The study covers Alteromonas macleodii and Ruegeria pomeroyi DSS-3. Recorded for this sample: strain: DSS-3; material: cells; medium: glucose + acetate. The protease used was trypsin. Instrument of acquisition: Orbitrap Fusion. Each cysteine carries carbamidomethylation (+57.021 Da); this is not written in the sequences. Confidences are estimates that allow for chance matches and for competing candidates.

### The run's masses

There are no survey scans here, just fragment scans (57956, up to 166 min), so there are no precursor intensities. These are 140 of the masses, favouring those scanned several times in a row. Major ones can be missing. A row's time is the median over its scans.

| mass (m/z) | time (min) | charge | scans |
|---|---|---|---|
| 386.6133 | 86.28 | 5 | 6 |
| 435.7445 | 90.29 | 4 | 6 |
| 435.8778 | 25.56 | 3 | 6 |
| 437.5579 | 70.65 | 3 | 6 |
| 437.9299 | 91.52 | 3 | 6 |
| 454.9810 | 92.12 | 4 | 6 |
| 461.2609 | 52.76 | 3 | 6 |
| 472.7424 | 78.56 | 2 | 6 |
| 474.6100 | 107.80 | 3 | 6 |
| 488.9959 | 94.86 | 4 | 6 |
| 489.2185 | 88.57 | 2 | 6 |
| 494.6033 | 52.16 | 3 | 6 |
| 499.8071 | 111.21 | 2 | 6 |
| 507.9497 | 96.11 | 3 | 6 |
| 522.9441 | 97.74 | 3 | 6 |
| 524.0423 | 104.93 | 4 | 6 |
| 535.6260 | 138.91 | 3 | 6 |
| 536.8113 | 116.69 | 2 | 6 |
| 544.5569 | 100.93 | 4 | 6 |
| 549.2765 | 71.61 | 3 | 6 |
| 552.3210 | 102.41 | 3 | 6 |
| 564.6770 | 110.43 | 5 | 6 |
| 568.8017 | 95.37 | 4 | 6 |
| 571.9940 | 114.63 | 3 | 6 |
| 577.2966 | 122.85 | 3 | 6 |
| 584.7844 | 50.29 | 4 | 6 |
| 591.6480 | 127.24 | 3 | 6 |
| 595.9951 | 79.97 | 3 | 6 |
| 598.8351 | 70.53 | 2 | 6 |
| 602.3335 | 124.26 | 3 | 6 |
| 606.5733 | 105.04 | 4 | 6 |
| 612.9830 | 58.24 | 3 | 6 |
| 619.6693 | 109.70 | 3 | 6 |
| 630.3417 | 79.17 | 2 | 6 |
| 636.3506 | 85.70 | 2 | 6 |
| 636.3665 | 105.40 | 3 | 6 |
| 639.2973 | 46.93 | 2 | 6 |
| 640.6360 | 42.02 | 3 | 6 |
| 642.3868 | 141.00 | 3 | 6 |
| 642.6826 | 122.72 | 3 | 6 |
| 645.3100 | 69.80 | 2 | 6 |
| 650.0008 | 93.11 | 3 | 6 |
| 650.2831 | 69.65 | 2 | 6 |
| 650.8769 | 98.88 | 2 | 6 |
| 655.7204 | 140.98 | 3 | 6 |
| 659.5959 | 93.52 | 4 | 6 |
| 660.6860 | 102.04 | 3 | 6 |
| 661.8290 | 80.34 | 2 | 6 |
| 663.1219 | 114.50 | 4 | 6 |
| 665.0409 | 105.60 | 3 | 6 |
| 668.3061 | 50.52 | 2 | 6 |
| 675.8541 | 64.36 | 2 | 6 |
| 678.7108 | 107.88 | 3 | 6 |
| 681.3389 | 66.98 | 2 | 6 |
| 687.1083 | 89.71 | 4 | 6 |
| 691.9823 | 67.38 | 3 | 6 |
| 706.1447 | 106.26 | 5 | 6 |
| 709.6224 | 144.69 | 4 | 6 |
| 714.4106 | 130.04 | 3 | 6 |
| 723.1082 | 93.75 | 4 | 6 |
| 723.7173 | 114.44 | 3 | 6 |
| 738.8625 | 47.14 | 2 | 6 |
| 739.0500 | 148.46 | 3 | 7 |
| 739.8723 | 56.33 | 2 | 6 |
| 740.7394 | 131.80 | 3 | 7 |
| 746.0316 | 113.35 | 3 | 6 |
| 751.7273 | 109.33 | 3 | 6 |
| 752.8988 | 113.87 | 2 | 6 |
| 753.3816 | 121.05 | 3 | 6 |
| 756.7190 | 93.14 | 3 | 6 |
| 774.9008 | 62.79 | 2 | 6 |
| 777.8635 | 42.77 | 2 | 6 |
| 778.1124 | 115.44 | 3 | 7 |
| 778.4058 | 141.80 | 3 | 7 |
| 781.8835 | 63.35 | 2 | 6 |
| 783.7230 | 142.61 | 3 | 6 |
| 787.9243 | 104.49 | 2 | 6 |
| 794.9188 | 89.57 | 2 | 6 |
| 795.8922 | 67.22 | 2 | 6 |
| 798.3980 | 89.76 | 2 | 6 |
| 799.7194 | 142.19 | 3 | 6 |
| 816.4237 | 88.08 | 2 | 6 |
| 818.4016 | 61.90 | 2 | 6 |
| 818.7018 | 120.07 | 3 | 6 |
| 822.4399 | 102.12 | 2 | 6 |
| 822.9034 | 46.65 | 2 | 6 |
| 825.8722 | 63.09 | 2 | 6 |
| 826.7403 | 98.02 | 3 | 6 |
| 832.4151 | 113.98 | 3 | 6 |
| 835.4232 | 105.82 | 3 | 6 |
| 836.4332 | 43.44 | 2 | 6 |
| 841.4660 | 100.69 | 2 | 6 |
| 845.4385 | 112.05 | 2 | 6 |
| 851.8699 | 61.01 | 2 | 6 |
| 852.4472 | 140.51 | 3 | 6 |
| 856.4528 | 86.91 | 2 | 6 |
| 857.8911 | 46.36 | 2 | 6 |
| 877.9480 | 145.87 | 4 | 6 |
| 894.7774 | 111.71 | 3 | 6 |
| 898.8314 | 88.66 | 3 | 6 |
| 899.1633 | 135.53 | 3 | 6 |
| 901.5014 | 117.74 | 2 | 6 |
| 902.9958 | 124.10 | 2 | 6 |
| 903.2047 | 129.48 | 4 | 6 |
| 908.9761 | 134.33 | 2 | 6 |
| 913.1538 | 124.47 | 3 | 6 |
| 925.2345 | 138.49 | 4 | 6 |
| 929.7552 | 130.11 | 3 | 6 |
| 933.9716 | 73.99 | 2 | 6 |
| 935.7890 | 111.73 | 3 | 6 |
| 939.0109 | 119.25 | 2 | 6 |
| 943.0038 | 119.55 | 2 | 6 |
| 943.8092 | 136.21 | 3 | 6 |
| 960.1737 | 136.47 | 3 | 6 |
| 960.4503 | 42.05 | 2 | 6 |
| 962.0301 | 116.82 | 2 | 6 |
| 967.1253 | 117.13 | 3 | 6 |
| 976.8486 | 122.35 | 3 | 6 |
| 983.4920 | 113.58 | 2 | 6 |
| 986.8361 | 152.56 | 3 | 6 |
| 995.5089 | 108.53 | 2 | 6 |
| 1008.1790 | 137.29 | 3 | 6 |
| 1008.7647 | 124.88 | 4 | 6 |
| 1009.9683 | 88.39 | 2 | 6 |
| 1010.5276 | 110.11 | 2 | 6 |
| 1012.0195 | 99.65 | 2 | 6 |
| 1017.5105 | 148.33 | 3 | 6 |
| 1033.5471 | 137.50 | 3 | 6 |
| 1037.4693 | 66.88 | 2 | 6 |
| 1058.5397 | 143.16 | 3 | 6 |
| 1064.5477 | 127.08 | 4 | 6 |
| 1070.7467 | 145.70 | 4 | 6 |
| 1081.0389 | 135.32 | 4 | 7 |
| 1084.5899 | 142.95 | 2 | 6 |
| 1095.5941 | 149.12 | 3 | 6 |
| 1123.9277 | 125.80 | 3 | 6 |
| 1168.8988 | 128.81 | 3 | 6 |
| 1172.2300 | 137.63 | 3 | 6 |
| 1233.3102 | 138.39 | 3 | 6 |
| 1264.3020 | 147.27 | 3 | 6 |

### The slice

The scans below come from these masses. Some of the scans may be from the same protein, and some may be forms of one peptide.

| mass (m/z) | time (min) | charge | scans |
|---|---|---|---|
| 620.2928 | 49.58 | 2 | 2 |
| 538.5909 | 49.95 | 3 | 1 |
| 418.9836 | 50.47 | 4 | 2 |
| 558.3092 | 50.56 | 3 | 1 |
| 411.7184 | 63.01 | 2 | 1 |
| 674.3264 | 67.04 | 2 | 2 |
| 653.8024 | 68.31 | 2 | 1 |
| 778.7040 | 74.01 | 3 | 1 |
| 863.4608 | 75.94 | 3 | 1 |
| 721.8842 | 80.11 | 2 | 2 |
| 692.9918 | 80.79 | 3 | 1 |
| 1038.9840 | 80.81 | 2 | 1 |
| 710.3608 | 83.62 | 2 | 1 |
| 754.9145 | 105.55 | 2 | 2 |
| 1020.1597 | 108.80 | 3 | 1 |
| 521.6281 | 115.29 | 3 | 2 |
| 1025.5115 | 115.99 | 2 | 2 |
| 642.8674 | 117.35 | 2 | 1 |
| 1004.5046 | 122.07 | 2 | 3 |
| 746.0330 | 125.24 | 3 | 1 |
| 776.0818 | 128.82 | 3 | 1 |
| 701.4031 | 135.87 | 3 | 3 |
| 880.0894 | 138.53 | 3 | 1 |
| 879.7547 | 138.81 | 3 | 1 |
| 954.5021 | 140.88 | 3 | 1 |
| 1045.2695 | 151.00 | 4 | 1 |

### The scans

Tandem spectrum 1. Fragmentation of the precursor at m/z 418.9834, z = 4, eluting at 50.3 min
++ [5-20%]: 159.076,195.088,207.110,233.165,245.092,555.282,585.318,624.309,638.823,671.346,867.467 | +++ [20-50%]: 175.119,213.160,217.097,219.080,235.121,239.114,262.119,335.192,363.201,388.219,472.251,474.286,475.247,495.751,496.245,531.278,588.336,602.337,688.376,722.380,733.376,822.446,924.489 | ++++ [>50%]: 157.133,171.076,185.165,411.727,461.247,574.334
Potential peptides: {"LVALNTHGPGQIHTSK": "90%"}
Protein: TRAP dicarboxylate transporter, DctP subunit (SPO1454, Q5LTG0)
Peak annotations: a2 185.17, y9 924.49, y3 335.19, y4 472.25, b2 213.16, y10++ 531.28, y8 867.47, y12++ 638.82

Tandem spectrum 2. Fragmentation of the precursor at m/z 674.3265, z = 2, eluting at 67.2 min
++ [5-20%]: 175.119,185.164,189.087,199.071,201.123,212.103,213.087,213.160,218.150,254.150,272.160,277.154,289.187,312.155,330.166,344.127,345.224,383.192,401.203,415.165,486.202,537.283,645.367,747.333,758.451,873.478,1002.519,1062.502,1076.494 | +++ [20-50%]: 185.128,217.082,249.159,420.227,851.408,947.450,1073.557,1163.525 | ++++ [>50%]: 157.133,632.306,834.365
Potential peptides: {"ALSELSDPDMAAK": "99%"}
Protein: Glycine betaine/proline ABC transporter, periplasmic substrate-binding protein (SPOA0231, Q5LKZ8)
Peak annotations: y6 632.31, a2 157.13, y8 834.37, b2 185.13, internal SE 217.08, y9 947.45, y11 1163.53, y4 420.23, b4-H2O 383.19, internal LSE 330.17, internal SE-CO 189.09, y7 747.33, b3-H2O 254.15, b3 272.16, y3 289.19, internal PDMA 415.17, internal DP 213.09, b4 401.20, internal LSE-H2O 312.16, internal PDM 344.13, y10 1076.49, y2 218.15, internal PDMAA 486.20, y2-NH3 201.12, internal SE-H2O 199.07

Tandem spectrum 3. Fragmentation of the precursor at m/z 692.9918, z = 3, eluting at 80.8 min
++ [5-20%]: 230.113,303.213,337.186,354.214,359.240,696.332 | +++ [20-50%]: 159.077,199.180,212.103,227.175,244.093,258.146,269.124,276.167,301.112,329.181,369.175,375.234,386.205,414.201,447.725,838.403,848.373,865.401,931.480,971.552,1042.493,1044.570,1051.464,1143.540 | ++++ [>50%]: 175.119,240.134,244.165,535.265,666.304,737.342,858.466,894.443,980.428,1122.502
Potential peptides: {"GTVAMNPNGIAADQAMCVTR": "99%"}
Protein: Glycine betaine/proline ABC transporter, periplasmic substrate-binding protein (SPOA0231, Q5LKZ8)
Peak annotations: y6 737.34, y5 666.30, y10 1122.50, y4 535.27, b3-H2O 240.13, y1 175.12, y8 980.43, y7 865.40, internal DQ 244.09, y9 1051.46, internal NP 212.10, b4 329.18, b2 159.08, b3 258.15, internal PNG 269.12, y2 276.17, y7-NH3 848.37, y6++ 369.18, y3 375.23

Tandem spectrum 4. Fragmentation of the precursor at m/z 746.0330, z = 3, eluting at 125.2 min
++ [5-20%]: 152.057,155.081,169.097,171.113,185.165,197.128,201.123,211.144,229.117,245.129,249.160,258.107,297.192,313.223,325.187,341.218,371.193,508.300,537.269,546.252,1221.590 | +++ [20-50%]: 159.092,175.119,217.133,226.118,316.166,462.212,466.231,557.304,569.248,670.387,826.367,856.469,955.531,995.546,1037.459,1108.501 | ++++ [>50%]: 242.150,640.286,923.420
Potential peptides: {"GALVEPFATEIANPWAYCAR": "99%"}
Protein: Transcriptional regulator, LysR family (SPO0206, Q5LWZ8)
Peak annotations: y7 923.42, b3 242.15, y5 640.29, y1 175.12, y6 826.37, y4 569.25, y8 1037.46, y7++ 462.21, y9 1108.50, internal PFA 316.17, immonium W 159.09, internal PF-CO 217.13, internal PFATE 546.25, a4 313.22, internal PF 245.13, y10 1221.59, b4 341.22, internal VE-CO 201.12, internal VE 229.12

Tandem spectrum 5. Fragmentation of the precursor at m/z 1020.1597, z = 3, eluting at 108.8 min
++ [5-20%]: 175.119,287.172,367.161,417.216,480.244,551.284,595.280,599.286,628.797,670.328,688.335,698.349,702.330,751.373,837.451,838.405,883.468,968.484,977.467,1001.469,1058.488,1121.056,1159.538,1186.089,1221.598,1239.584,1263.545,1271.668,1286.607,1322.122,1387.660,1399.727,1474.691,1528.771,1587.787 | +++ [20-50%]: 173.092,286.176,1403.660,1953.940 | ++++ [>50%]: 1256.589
Potential peptides: {"TALMAEAMTGKPGPDLAFPTGYSGVYQER": "99%"}
Protein: Nitroreductase family protein (SPO2991, Q5LP59)
Peak annotations: y11 1256.59, b3 286.18, b2 173.09, y12 1403.66, y18 1953.94, y9 1058.49, y7 838.41, y10 1159.54, y11++ 628.80, y18++ 977.47, y6 751.37, internal PGPD 367.16, y1 175.12, internal TGK 287.17, y13 1474.69, b7 688.34, internal PGPDLA 551.28, y4 595.28, y12++ 702.33, y8 1001.47, b4 417.22, b7-H2O 670.33, y14 1587.79, y23++ 1221.60, b6-H2O 599.29, internal PGPDL 480.24

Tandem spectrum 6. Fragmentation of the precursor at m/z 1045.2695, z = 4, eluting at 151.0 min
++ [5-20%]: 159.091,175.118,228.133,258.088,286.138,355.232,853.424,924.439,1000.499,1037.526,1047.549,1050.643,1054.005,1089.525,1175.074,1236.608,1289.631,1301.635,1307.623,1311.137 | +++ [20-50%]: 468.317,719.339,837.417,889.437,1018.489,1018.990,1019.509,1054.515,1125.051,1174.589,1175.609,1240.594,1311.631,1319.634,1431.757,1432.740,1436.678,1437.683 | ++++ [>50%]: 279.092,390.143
Potential peptides: no peptide assigned

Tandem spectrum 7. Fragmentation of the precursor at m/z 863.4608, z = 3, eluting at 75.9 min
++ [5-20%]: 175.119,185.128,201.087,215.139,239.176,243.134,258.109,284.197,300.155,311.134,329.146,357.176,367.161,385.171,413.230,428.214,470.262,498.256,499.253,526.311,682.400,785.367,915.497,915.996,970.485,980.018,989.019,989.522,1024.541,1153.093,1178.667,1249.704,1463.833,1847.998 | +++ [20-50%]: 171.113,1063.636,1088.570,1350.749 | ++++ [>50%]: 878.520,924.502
Potential peptides: {"VAIEGAAEPGTEITADGKPVGVLHTR": "99%"}
Protein: Aminomethyl transferase family protein (SPO1246, Q5LU13)
Peak annotations: y18++ 924.50, y8 878.52, y10 1063.64, b2 171.11, y13 1350.75, b23++ 1088.57, internal EPGT 385.17, y20++ 1024.54, b3 284.20, y12 1249.70, internal IE 243.13, y19++ isotope 989.52, internal EGAA 329.15, y18-NH3++ 916.00, internal IEG 300.16, y11 1178.67, y23++ 1153.09, internal PGTEI 498.26, y3 413.23, y18 1848.00, y6 682.40, y1 175.12, y18-H2O++ 915.50, y19-H2O++ 980.02, internal EGA 258.11, y4 526.31, internal IT 215.14, y19++ 989.02, y14 1463.83, internal AE 201.09, b5 470.26, internal AI 185.13

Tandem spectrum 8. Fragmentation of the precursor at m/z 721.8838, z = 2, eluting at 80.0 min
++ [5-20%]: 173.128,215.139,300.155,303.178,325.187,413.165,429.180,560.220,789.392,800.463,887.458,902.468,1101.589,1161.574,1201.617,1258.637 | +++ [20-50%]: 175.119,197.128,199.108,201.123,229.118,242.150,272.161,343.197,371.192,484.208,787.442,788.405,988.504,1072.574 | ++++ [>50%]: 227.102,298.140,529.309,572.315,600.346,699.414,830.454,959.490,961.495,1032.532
Potential peptides: {"AAVEIGDSGLNLQR": "99%"}
Protein: Aminomethyl transferase family protein (SPO1246, Q5LU13)
Peak annotations: y9 959.49, y7 787.44, y10 1072.57, b3 242.15, b4 371.19, a4 343.20, y1 175.12, y11 1201.62, y8 902.47, internal AVE 300.16, y2 303.18
Probable co-eluting peptide: DAPEAMMVAPVTGR, 2+, precursor 722.85. Ions: b4 413.17, y5 529.31, y6 600.35, y7 699.41, y8 830.45, y9 961.50, y10 1032.53, y11 1161.57

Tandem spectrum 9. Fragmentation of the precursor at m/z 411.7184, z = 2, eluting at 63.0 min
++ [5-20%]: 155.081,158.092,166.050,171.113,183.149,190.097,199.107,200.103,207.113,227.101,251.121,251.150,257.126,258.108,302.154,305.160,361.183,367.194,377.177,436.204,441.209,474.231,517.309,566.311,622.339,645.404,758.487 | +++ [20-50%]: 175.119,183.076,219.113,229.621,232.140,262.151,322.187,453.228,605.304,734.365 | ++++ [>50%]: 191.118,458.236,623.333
Potential peptides: {"AQGLMFR": "99%"}
Protein: DUF192 domain-containing protein (SPO2139, Q5LRI9)
Peak annotations: y5 623.33, y1 175.12, y2 322.19, b2-NH3 183.08, y6-NH3 734.37, y3 453.23, b2 200.10, y2-NH3 305.16, y1-NH3 158.09, y4 566.31, b3 257.13, y3-NH3 436.20, internal GLM 302.15

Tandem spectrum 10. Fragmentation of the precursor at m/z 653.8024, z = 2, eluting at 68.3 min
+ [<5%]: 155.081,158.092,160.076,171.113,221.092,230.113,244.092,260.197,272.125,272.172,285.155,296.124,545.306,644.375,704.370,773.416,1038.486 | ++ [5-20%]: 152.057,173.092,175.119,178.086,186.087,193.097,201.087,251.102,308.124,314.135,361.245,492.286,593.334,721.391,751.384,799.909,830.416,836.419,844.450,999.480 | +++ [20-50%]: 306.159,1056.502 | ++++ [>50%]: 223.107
Potential peptides: {"SYGYDQTMTLK": "99%"}
Protein: Glycine betaine/proline ABC transporter, periplasmic substrate-binding protein (SPOA0231, Q5LKZ8)
Peak annotations: a2 223.11, y9 1056.50, b2 251.10, y7 836.42, internal YG-CO 193.10, b3 308.12, y3 361.25, y4 492.29, y6 721.39, y8 999.48, y5 593.33, y9-H2O 1038.49, internal YG 221.09, y2 260.20, y6-NH3 704.37, internal QT 230.11, internal DQ 244.09

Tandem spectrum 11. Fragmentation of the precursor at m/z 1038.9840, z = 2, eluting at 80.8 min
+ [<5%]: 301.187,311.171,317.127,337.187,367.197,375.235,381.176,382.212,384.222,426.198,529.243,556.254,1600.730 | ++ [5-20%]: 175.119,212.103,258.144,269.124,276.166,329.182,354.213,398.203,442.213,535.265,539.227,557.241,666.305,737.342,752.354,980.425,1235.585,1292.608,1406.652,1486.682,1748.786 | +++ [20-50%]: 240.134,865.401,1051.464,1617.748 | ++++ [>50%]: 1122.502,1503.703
Same neutral mass as scan 3, in a different charge state and at about the same time. The peaks in common include that scan's y3, y4, y5, y6, y7, y8, y9 and y10.
Potential peptides: {"GTVAMNPNGIAADQAMCVTR": "99%"}
Protein: Glycine betaine/proline ABC transporter, periplasmic substrate-binding protein (SPOA0231, Q5LKZ8)
Peak annotations: y14 1503.70, y10 1122.50, y7 865.40, y15 1617.75, y9 1051.46, b3-H2O 240.13, y12 1292.61, b4 329.18, b3 258.14, y8 980.43, y14++ 752.35, y13 1406.65, y4 535.27, y11 1235.59, y14-NH3 1486.68, y16 1748.79, b5-H2O 442.21, y2 276.17, internal PNG 269.12, y6 737.34, internal NP 212.10, y5 666.31, y1 175.12, b6-NH3 557.24, b6-H2O 556.25, internal AMN 317.13, y15-NH3 1600.73, b4-H2O 311.17, y3 375.24, a4 301.19

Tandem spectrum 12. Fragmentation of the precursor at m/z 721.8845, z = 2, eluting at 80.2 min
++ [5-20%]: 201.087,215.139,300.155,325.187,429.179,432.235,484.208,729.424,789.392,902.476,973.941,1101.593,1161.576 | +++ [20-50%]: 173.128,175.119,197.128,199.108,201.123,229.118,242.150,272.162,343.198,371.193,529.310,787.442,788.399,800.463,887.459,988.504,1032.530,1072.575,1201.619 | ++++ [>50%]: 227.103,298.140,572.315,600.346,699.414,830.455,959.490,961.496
Same precursor as scan 8 and at about the same time. Recurring here: scan 8's b3, b4, y1, y7, y8, y9, y10 and y11.
Potential peptides: {"AAVEIGDSGLNLQR": "90%"}
Protein: Aminomethyl transferase family protein (SPO1246, Q5LU13)
Peak annotations: y9 959.49, y7 787.44, y10 1072.58, y1 175.12, b4 371.19, b3 242.15, a4 343.20, y11 1201.62, internal AVE 300.16, y8 902.48
Probable co-eluting peptide: DAPEAMMVAPVTGR, 2+, precursor 722.85. Ions: y5 529.31, y6 600.35, y7 699.41, y8 830.46, y9 961.50, y10 1032.53, y11 1161.58

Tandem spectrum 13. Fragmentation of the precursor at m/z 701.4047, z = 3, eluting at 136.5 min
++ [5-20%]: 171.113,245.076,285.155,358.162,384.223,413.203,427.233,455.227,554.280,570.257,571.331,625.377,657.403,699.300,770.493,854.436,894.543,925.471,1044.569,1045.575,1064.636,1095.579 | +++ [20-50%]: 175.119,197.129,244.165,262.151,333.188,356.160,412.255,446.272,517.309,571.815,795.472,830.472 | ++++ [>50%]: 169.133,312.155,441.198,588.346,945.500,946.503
Potential peptides: {"IGGGVAGDVGAALGLVGINVPAPK": "99%"}
Protein: TRAP dicarboxylate transporter, DctP subunit (SPO1454, Q5LTG0)
Peak annotations: y4 412.26, y8 795.47, y2 244.17, b12 925.47, y9 894.54, b14 1095.58, b4 285.16, b5 384.22, b11 854.44, b2 171.11, y11 1064.64

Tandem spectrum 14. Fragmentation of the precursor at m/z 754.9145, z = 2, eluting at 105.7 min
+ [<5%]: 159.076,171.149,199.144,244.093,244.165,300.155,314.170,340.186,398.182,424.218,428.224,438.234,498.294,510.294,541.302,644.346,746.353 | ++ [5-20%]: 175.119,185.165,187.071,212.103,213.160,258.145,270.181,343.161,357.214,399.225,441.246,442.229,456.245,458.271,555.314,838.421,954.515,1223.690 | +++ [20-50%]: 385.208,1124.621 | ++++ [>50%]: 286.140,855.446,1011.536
Potential peptides: {"ADVVIGVPNWPSVR": "99%"}
Protein: Glycine betaine/proline ABC transporter, periplasmic substrate-binding protein (SPOA0231, Q5LKZ8)
Peak annotations: y7 855.45, y9 1011.54, b3 286.14, y10 1124.62, b4 385.21, y4 458.27, y8 954.52, y1 175.12, internal VI-CO 185.17, a4 357.21, internal VI 213.16, a3 258.15, b6 555.31, internal VIG 270.18, y4-NH3 441.25, y11 1223.69, internal PN 212.10, b2 187.07, y7-NH3 838.42, internal DVV 314.17, y7++ 428.22, internal PNW 398.18, internal VV 199.14, a2 159.08, internal VV-CO 171.15, b5 498.29, y5 644.35

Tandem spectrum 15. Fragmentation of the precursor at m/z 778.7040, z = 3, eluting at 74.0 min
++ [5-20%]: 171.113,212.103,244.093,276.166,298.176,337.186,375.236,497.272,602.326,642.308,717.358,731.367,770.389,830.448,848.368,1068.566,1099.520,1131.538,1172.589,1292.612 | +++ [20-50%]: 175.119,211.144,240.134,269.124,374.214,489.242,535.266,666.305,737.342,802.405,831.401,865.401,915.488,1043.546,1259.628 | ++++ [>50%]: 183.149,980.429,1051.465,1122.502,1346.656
Compared with scan 3, this peptide measures about 257.14 Da heavier. Shared peaks include that scan's y3, y4, y5, y6, y7, y8, y9 and y10.
Potential peptides: {"EKGTVAMNPNGIAADQAMCVTR": "99%"}
Protein: Glycine betaine/proline ABC transporter, periplasmic substrate-binding protein (SPOA0231, Q5LKZ8)
Peak annotations: y10 1122.50, y9 1051.47, y8 980.43, y6 737.34, y5 666.31, y7 865.40, y4 535.27, y1 175.12, b2-H2O 240.13, internal PNG 269.12, b8 831.40, b11 1099.52, y2 276.17, internal NP 212.10, y7-NH3 848.37, y12 1292.61, internal DQ 244.09, b7 717.36, b5-H2O 497.27, internal VA 171.11, y3 375.24
Probable co-eluting peptide: PLSSEQLAEIDAQR, 2+, precursor 778.90. Ions: b2 211.14, b3 298.18, y3 374.21, y4 489.24, y5 602.33, b6 642.31, y6 731.37, y7 802.41, y8 915.49, y9 1043.55, y10 1172.59, y11 1259.63, y12 1346.66

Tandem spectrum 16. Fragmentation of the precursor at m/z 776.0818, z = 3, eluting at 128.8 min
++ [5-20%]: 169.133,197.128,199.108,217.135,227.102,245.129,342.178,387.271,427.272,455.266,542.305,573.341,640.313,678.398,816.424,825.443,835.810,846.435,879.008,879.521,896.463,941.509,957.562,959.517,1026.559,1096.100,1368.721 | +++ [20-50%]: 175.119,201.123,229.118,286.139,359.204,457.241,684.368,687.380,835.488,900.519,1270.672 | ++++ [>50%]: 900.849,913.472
Potential peptides: {"FGTQALVELPPFLPENTLPSR": "90%"}
Protein: Glycosyltransferase, group 1 (SPO0553, Q5LVZ1)
Peak annotations: y8 913.47, internal VE-CO 201.12, y12++ 684.37, internal VE 229.12, y8++ 457.24, y1 175.12, y6 687.38, y11 1270.67, y3 359.20, y3-NH3 342.18, b8 846.44, b9 959.52, y4-NH3 455.27, y7 816.42, internal PE 227.10, internal PE-CO 199.11, y9 1026.56, internal PF-CO 217.14, y5 573.34, internal PF 245.13, b9-H2O 941.51

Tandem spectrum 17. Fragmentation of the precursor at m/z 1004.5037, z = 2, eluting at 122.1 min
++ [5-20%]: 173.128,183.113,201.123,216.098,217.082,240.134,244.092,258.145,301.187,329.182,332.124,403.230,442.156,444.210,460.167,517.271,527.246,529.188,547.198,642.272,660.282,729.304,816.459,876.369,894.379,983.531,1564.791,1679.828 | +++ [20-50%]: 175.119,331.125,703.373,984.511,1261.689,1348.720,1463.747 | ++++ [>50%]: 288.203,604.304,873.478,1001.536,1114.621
Potential peptides: {"LSGADTDSFLQGLVSNDIR": "99%"}
Protein: Aminomethyl transferase family protein (SPO1246, Q5LU13)
Peak annotations: y2 288.20, y8 873.48, y9 1001.54, y5 604.30, y10 1114.62, y6 703.37, y12 1348.72, y1 175.12, y11 1261.69, y13 1463.75, y9-NH3 984.51, internal SGAD 331.13, b3-H2O 240.13, y14 1564.79, y15 1679.83, y7 816.46, b2 201.12, y4 517.27, b3 258.15, b5 444.21, b9-H2O 876.37, a4 301.19, internal SGA 216.10, b7 660.28, internal DT 217.08, a2 173.13, internal GAD 244.09, y3 403.23, b4 329.18, b9 894.38, y9-H2O 983.53, b6-H2O 527.25, b2-H2O 183.11, b7-H2O 642.27, b8-H2O 729.30

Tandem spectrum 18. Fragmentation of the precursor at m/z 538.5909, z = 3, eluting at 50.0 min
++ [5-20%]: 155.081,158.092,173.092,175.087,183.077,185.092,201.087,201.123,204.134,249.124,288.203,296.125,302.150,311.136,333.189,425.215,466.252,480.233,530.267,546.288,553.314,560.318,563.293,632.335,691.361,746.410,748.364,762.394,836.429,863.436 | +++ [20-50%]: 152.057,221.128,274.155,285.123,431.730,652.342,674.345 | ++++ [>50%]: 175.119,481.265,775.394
Potential peptides: {"CKDAKETVEWYGK": "60%", "something unlisted": "40%"}
Protein: Glyoxalase family protein (SPO0680, Q5LVM0), if the peptide is right
Peak annotations: b5++ 302.15, y2 204.13

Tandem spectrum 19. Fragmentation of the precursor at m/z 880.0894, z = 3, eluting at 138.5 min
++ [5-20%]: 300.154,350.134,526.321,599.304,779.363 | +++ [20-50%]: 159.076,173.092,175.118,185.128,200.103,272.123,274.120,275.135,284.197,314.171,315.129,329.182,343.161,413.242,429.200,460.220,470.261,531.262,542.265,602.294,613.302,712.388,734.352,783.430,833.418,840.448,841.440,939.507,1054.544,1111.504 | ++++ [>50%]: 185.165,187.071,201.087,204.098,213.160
Potential peptides: {"VLAELDAAGVDAQAAYDMVKAEMAAN via the M+1 peak": "98%"}
Protein: TRAP dicarboxylate transporter, DctP subunit (SPO1454, Q5LTG0)
Peak annotations: b2 213.16, y2 204.10, y2-NH3 187.07, a2 185.17, internal AE 201.09, internal LAE 314.17, internal DAQ 315.13, b8 783.43, b9 840.45, internal AQ 200.10, b4 413.24, b3 284.20, y7 734.35, internal GVD 272.12, b7 712.39, internal AGVD 343.16, b11 1054.54, internal AE-CO 173.09, internal AELD 429.20, b10 939.51, internal LA 185.13, internal KAE 329.18, y3 275.14, internal MAA 274.12, internal KAEM 460.22, y8 833.42, internal AYD 350.13, b5 526.32, internal LDA 300.15

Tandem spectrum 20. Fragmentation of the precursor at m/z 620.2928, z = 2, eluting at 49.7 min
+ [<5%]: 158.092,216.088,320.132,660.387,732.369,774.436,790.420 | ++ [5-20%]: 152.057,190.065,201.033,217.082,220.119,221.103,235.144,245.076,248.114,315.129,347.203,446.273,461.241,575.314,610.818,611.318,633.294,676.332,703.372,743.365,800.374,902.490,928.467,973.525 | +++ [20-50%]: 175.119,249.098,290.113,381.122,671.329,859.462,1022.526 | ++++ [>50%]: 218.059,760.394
Potential peptides: {"GCYVGQEVTAR": "99%"}
Protein: Aminomethyl transferase family protein (SPO1246, Q5LU13)
Peak annotations: y7 760.39, b2 218.06, y8 859.46, y9 1022.53, y1 175.12, b3 381.12, y4 446.27, y5 575.31, y3 347.20, y6 703.37, a2 190.07, y7-NH3 743.37, internal GQE 315.13, y1-NH3 158.09

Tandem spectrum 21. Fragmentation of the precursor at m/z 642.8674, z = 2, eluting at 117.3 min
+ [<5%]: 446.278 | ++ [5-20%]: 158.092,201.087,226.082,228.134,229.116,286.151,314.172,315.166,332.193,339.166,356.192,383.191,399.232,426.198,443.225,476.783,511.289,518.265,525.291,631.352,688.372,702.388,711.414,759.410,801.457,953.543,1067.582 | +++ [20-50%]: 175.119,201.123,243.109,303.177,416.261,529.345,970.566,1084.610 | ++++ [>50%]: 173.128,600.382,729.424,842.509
Potential peptides: {"SLNQLEALLGAR": "99%"}
Protein: Nitroreductase family protein (SPO2991, Q5LP59)
Peak annotations: y7 729.42, y8 842.51, a2 173.13, y6 600.38, internal NQ 243.11, y3 303.18, b2 201.12, y10 1084.61, y4 416.26, y9 970.57, y5 529.35, y1 175.12, internal LNQ 356.19, b3 315.17, b4 443.23, y9-NH3 953.54, y7-H2O 711.41, y10-NH3 1067.58, y3-NH3 286.15, b4-NH3 426.20, y1-NH3 158.09, y9-H2O++ 476.78, internal LEA 314.17, internal EA 201.09, y4-NH3 399.23, internal LN 228.13

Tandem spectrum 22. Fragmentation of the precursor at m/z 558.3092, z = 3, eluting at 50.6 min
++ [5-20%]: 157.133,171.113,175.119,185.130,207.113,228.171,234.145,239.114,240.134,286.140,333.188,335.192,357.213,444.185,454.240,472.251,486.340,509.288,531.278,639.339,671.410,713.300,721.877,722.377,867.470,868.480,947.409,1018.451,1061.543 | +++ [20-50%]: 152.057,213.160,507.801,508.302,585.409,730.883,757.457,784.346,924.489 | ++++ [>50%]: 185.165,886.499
The same neutral mass as scan 1, at another charge and at about the same time. The peaks in common include that scan's b2, y3, y4, y8, y9 and y10++.
Potential peptides: {"LVALNTHGPGQIHTSK": "90%"}
Protein: TRAP dicarboxylate transporter, DctP subunit (SPO1454, Q5LTG0)
Peak annotations: a2 185.17, b2 213.16, y9 924.49, y14++ 730.88, y3 335.19, y8 isotope 868.48, y8 867.47, y4 472.25, y10++ 531.28, y2 234.15, y10 1061.54, y14-NH3++ 722.38, y4-H2O 454.24, y14-H2O++ 721.88

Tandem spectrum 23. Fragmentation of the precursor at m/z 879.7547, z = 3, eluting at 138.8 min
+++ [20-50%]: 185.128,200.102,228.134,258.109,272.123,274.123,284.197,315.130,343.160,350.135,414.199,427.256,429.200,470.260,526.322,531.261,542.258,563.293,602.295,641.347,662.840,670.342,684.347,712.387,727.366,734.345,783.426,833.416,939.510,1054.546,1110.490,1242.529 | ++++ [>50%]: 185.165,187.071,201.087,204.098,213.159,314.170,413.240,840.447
Potential peptides: {"VLAELDAAGVDAQAAYDMVKAEMAAN": "99%"}
Protein: TRAP dicarboxylate transporter, DctP subunit (SPO1454, Q5LTG0)
Peak annotations: y2-NH3 187.07, y2 204.10, b2 213.16, a2 185.17, b9 840.45, internal LAE 314.17, b4 413.24, internal AE 201.09, internal DAQ 315.13, b3 284.20, b8 783.43, y7 734.35, b7 712.39, internal AQ 200.10, internal AGV 228.13, internal GVD 272.12, b11 1054.55, internal VDAQ 414.20, b6 641.35, b5 526.32, y8 833.42, b10 939.51, internal AGVD 343.16, y11 1242.53, internal AELD 429.20, y3-NH3 258.11, internal MAA 274.12, internal LA 185.13, internal AYD 350.14, internal LAEL 427.26

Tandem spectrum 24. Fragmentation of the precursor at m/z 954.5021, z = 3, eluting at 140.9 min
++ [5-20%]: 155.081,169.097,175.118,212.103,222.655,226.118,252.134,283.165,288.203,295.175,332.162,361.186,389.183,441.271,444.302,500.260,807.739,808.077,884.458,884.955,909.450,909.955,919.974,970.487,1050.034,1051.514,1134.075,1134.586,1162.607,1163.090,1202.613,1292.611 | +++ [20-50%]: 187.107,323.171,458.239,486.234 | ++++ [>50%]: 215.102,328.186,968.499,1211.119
Potential peptides: {"DVLLPGPAYPAPEAGPEALAEMIDRLR": "90%"}
Protein: Glycosyltransferase, group 1 (SPO0553, Q5LVZ1)
Peak annotations: y23++ 1211.12, b2 215.10, y18++ 968.50, b3 328.19, y7-NH3++ 458.24, internal PGPAY 486.23, a2 187.11, internal PGPA 323.17, y16++ isotope 884.96, y3 444.30, y1 175.12, y19++ 1050.03, y21++ isotope 1134.59, y16++ 884.46, internal PA 169.10, y21++ 1134.08, internal GPA 226.12, internal PG 155.08, internal PAY 332.16, internal PGP 252.13, y3++ 222.66, b4 441.27, y2 288.20, y17++ 919.97, internal GPAY 389.18

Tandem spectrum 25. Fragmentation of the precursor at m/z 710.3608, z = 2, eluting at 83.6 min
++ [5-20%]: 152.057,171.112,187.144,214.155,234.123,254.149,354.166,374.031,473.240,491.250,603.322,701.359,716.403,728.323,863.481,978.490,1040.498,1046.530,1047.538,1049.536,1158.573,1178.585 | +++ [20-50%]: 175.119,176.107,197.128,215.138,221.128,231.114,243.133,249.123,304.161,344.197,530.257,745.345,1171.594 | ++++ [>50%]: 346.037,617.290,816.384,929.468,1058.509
Potential peptides: {"FTIELAQSPEER": "99%"}
Protein: DUF192 domain-containing protein (SPO2139, Q5LRI9)
Peak annotations: y7 816.38, y9 1058.51, y8 929.47, y5 617.29, y1 175.12, y6 745.35, internal IE 243.13, b2 249.12, b3-H2O 344.20, b2-H2O 231.11, a2 221.13, y10 1171.59, internal TI 215.14, y4 530.26, y2 304.16, internal TI-H2O 197.13, b4 491.25, internal TI-CO 187.14, y6-NH3 728.32, precursor-H2O++ 701.36, b4-H2O 473.24, y9-H2O 1040.50

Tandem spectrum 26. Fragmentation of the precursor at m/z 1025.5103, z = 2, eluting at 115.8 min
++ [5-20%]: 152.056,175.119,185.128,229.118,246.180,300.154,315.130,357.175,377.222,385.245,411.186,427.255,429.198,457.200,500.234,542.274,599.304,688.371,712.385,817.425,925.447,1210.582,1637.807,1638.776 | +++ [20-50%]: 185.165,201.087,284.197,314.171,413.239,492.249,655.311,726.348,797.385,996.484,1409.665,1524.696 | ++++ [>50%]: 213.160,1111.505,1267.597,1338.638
Against scan 23, this peptide measures about 587.24 Da lighter. The peaks in common include that scan's b2, b3, b4 and b7. Moved by the same mass: scan 23's y8 to 246.18 (y2 here).
Potential peptides: {"VLAELDAAGVDAQAAYDMVK": "99%"}
Protein: TRAP dicarboxylate transporter, DctP subunit (SPO1454, Q5LTG0)
Peak annotations: y12 1267.60, y10 1111.51, b2 213.16, y13 1338.64, internal LAE 314.17, y15 1524.70, internal AE 201.09, b3 284.20, a2 185.17, b4 413.24, y6 726.35, y5 655.31, y9 996.48, y14 1409.67, y7 797.39, y4 492.25, internal AELD 429.20, internal LA 185.13, y11 1210.58, internal LDA 300.15, internal LAEL 427.26, y3 377.22, internal DAQ 315.13, y2 246.18, b7 712.39, a4 385.25, y8 925.45, internal LD 229.12

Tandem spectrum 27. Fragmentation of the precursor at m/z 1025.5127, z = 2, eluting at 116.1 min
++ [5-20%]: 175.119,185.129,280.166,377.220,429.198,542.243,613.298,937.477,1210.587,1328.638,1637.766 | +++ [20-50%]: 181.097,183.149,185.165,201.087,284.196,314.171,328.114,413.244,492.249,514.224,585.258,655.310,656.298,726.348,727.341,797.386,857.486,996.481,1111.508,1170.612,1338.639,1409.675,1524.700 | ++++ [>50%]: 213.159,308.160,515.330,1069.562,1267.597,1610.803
Same precursor as scan 26 and at about the same time. Recurring here: that scan's y7, y9, y10, y11, y12, y13, y14 and y15.
Potential peptides: {"VLAELDAAGVDAQAAYDMVK": "99%"}
Protein: TRAP dicarboxylate transporter, DctP subunit (SPO1454, Q5LTG0)
Peak annotations: y12 1267.60, b2 213.16, y13 1338.64, internal LAE 314.17, y10 1111.51, internal AE 201.09, b3 284.20, a2 185.17, y15 1524.70, y7 797.39, y14 1409.68, y6 726.35, y5 655.31, y4 492.25, y9 996.48, y11 1210.59, internal AELD 429.20, internal LA 185.13, y3 377.22

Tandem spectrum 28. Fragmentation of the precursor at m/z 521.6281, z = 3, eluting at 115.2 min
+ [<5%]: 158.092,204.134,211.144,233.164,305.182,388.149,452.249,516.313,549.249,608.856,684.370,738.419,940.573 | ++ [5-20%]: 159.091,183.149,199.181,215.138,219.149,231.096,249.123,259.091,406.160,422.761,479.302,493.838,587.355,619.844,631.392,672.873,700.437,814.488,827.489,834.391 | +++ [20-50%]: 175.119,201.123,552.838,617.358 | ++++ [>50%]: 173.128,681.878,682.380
Potential peptides: {"SLEEFLGRPLFVR": "99%"}
Protein: Transcriptional regulator, LysR family (SPO0206, Q5LWZ8)
Peak annotations: a2 173.13, y11++ isotope 682.38, y11++ 681.88, y1 175.12, y10++ 617.36, b2 201.12, y9++ 552.84, y5 631.39, internal EE 259.09, y11-H2O++ 672.87, y7++ 422.76, y7-NH3 827.49, y8++ 479.30, internal PL-CO 183.15, internal EE-CO 231.10, internal EEF 406.16, y1-NH3 158.09, internal EEF-H2O 388.15, y8-NH3 940.57, y12++ 738.42, internal PL 211.14

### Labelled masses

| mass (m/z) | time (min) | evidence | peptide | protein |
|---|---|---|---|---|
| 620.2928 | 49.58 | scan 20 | GCYVGQEVTAR | Aminomethyl transferase family protein (Q5LU13) |
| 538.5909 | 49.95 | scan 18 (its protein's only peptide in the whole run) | CKDAKETVEWYGK (uncertain) | Glyoxalase family protein (Q5LVM0), if the peptide is right (rests on one peptide) |
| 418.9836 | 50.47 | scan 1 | LVALNTHGPGQIHTSK | TRAP dicarboxylate transporter, DctP subunit (Q5LTG0) |
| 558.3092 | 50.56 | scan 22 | LVALNTHGPGQIHTSK | TRAP dicarboxylate transporter, DctP subunit (Q5LTG0) |
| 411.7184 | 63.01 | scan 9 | AQGLMFR | DUF192 domain-containing protein (Q5LRI9) |
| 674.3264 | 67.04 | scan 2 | ALSELSDPDMAAK | Glycine betaine/proline ABC transporter, periplasmic substrate-binding protein (Q5LKZ8) |
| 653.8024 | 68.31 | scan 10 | SYGYDQTMTLK | Glycine betaine/proline ABC transporter, periplasmic substrate-binding protein (Q5LKZ8) |
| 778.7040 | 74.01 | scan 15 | EKGTVAMNPNGIAADQAMCVTR | Glycine betaine/proline ABC transporter, periplasmic substrate-binding protein (Q5LKZ8) |
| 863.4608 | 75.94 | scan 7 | VAIEGAAEPGTEITADGKPVGVLHTR | Aminomethyl transferase family protein (Q5LU13) |
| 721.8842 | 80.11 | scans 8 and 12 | AAVEIGDSGLNLQR | Aminomethyl transferase family protein (Q5LU13) |
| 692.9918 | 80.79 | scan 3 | GTVAMNPNGIAADQAMCVTR | Glycine betaine/proline ABC transporter, periplasmic substrate-binding protein (Q5LKZ8) |
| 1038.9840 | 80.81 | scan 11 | GTVAMNPNGIAADQAMCVTR | Glycine betaine/proline ABC transporter, periplasmic substrate-binding protein (Q5LKZ8) |
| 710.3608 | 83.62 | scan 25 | FTIELAQSPEER | DUF192 domain-containing protein (Q5LRI9) |
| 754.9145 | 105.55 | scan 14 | ADVVIGVPNWPSVR | Glycine betaine/proline ABC transporter, periplasmic substrate-binding protein (Q5LKZ8) |
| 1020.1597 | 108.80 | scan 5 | TALMAEAMTGKPGPDLAFPTGYSGVYQER | Nitroreductase family protein (Q5LP59) |
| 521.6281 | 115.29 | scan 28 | SLEEFLGRPLFVR | Transcriptional regulator, LysR family (Q5LWZ8) |
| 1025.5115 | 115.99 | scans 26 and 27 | VLAELDAAGVDAQAAYDMVK | TRAP dicarboxylate transporter, DctP subunit (Q5LTG0) |
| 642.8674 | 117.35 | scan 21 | SLNQLEALLGAR | Nitroreductase family protein (Q5LP59) |
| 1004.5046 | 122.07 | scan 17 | LSGADTDSFLQGLVSNDIR | Aminomethyl transferase family protein (Q5LU13) |
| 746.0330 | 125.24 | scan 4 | GALVEPFATEIANPWAYCAR | Transcriptional regulator, LysR family (Q5LWZ8) |
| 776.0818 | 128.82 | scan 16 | FGTQALVELPPFLPENTLPSR | Glycosyltransferase, group 1 (Q5LVZ1) |
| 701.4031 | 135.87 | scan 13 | IGGGVAGDVGAALGLVGINVPAPK | TRAP dicarboxylate transporter, DctP subunit (Q5LTG0) |
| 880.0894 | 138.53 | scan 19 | VLAELDAAGVDAQAAYDMVKAEMAAN via the M+1 peak | TRAP dicarboxylate transporter, DctP subunit (Q5LTG0) |
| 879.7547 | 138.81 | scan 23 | VLAELDAAGVDAQAAYDMVKAEMAAN | TRAP dicarboxylate transporter, DctP subunit (Q5LTG0) |
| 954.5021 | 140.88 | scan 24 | DVLLPGPAYPAPEAGPEALAEMIDRLR | Glycosyltransferase, group 1 (Q5LVZ1) |
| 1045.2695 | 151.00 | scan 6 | not assigned | - |

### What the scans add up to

- Scans 1, 13, 19, 22, 23, 26 and 27: 4 peptides of TRAP dicarboxylate transporter, DctP subunit (SPO1454, Q5LTG0). These scans cover residues 155-170, 185-208 and 330-355 of its 355 residues.
- Scans 2, 3, 10, 11, 14 and 15: 5 peptides of Glycine betaine/proline ABC transporter, periplasmic substrate-binding protein (SPOA0231, Q5LKZ8). These scans cover residues 23-36, 94-115, 125-137 and 167-177 of its 313 residues.
- Scans 4 and 28: 2 peptides of Transcriptional regulator, LysR family (SPO0206, Q5LWZ8). These scans cover residues 42-54 and 250-269 of its 297 residues.
- Scans 5 and 21: 2 peptides of Nitroreductase family protein (SPO2991, Q5LP59). These scans cover residues 2-13 and 63-91 of its 222 residues.
- Scans 7, 8, 12, 17 and 20: 4 peptides of Aminomethyl transferase family protein (SPO1246, Q5LU13). These scans cover residues 9-27, 81-94, 167-177 and 191-216 of its 244 residues.
- Scans 9 and 25: 2 peptides of DUF192 domain-containing protein (SPO2139, Q5LRI9). These scans cover residues 39-57 of its 155 residues.
- Scans 16 and 24: 2 peptides of Glycosyltransferase, group 1 (SPO0553, Q5LVZ1). These scans cover residues 156-176 and 291-317 of its 359 residues.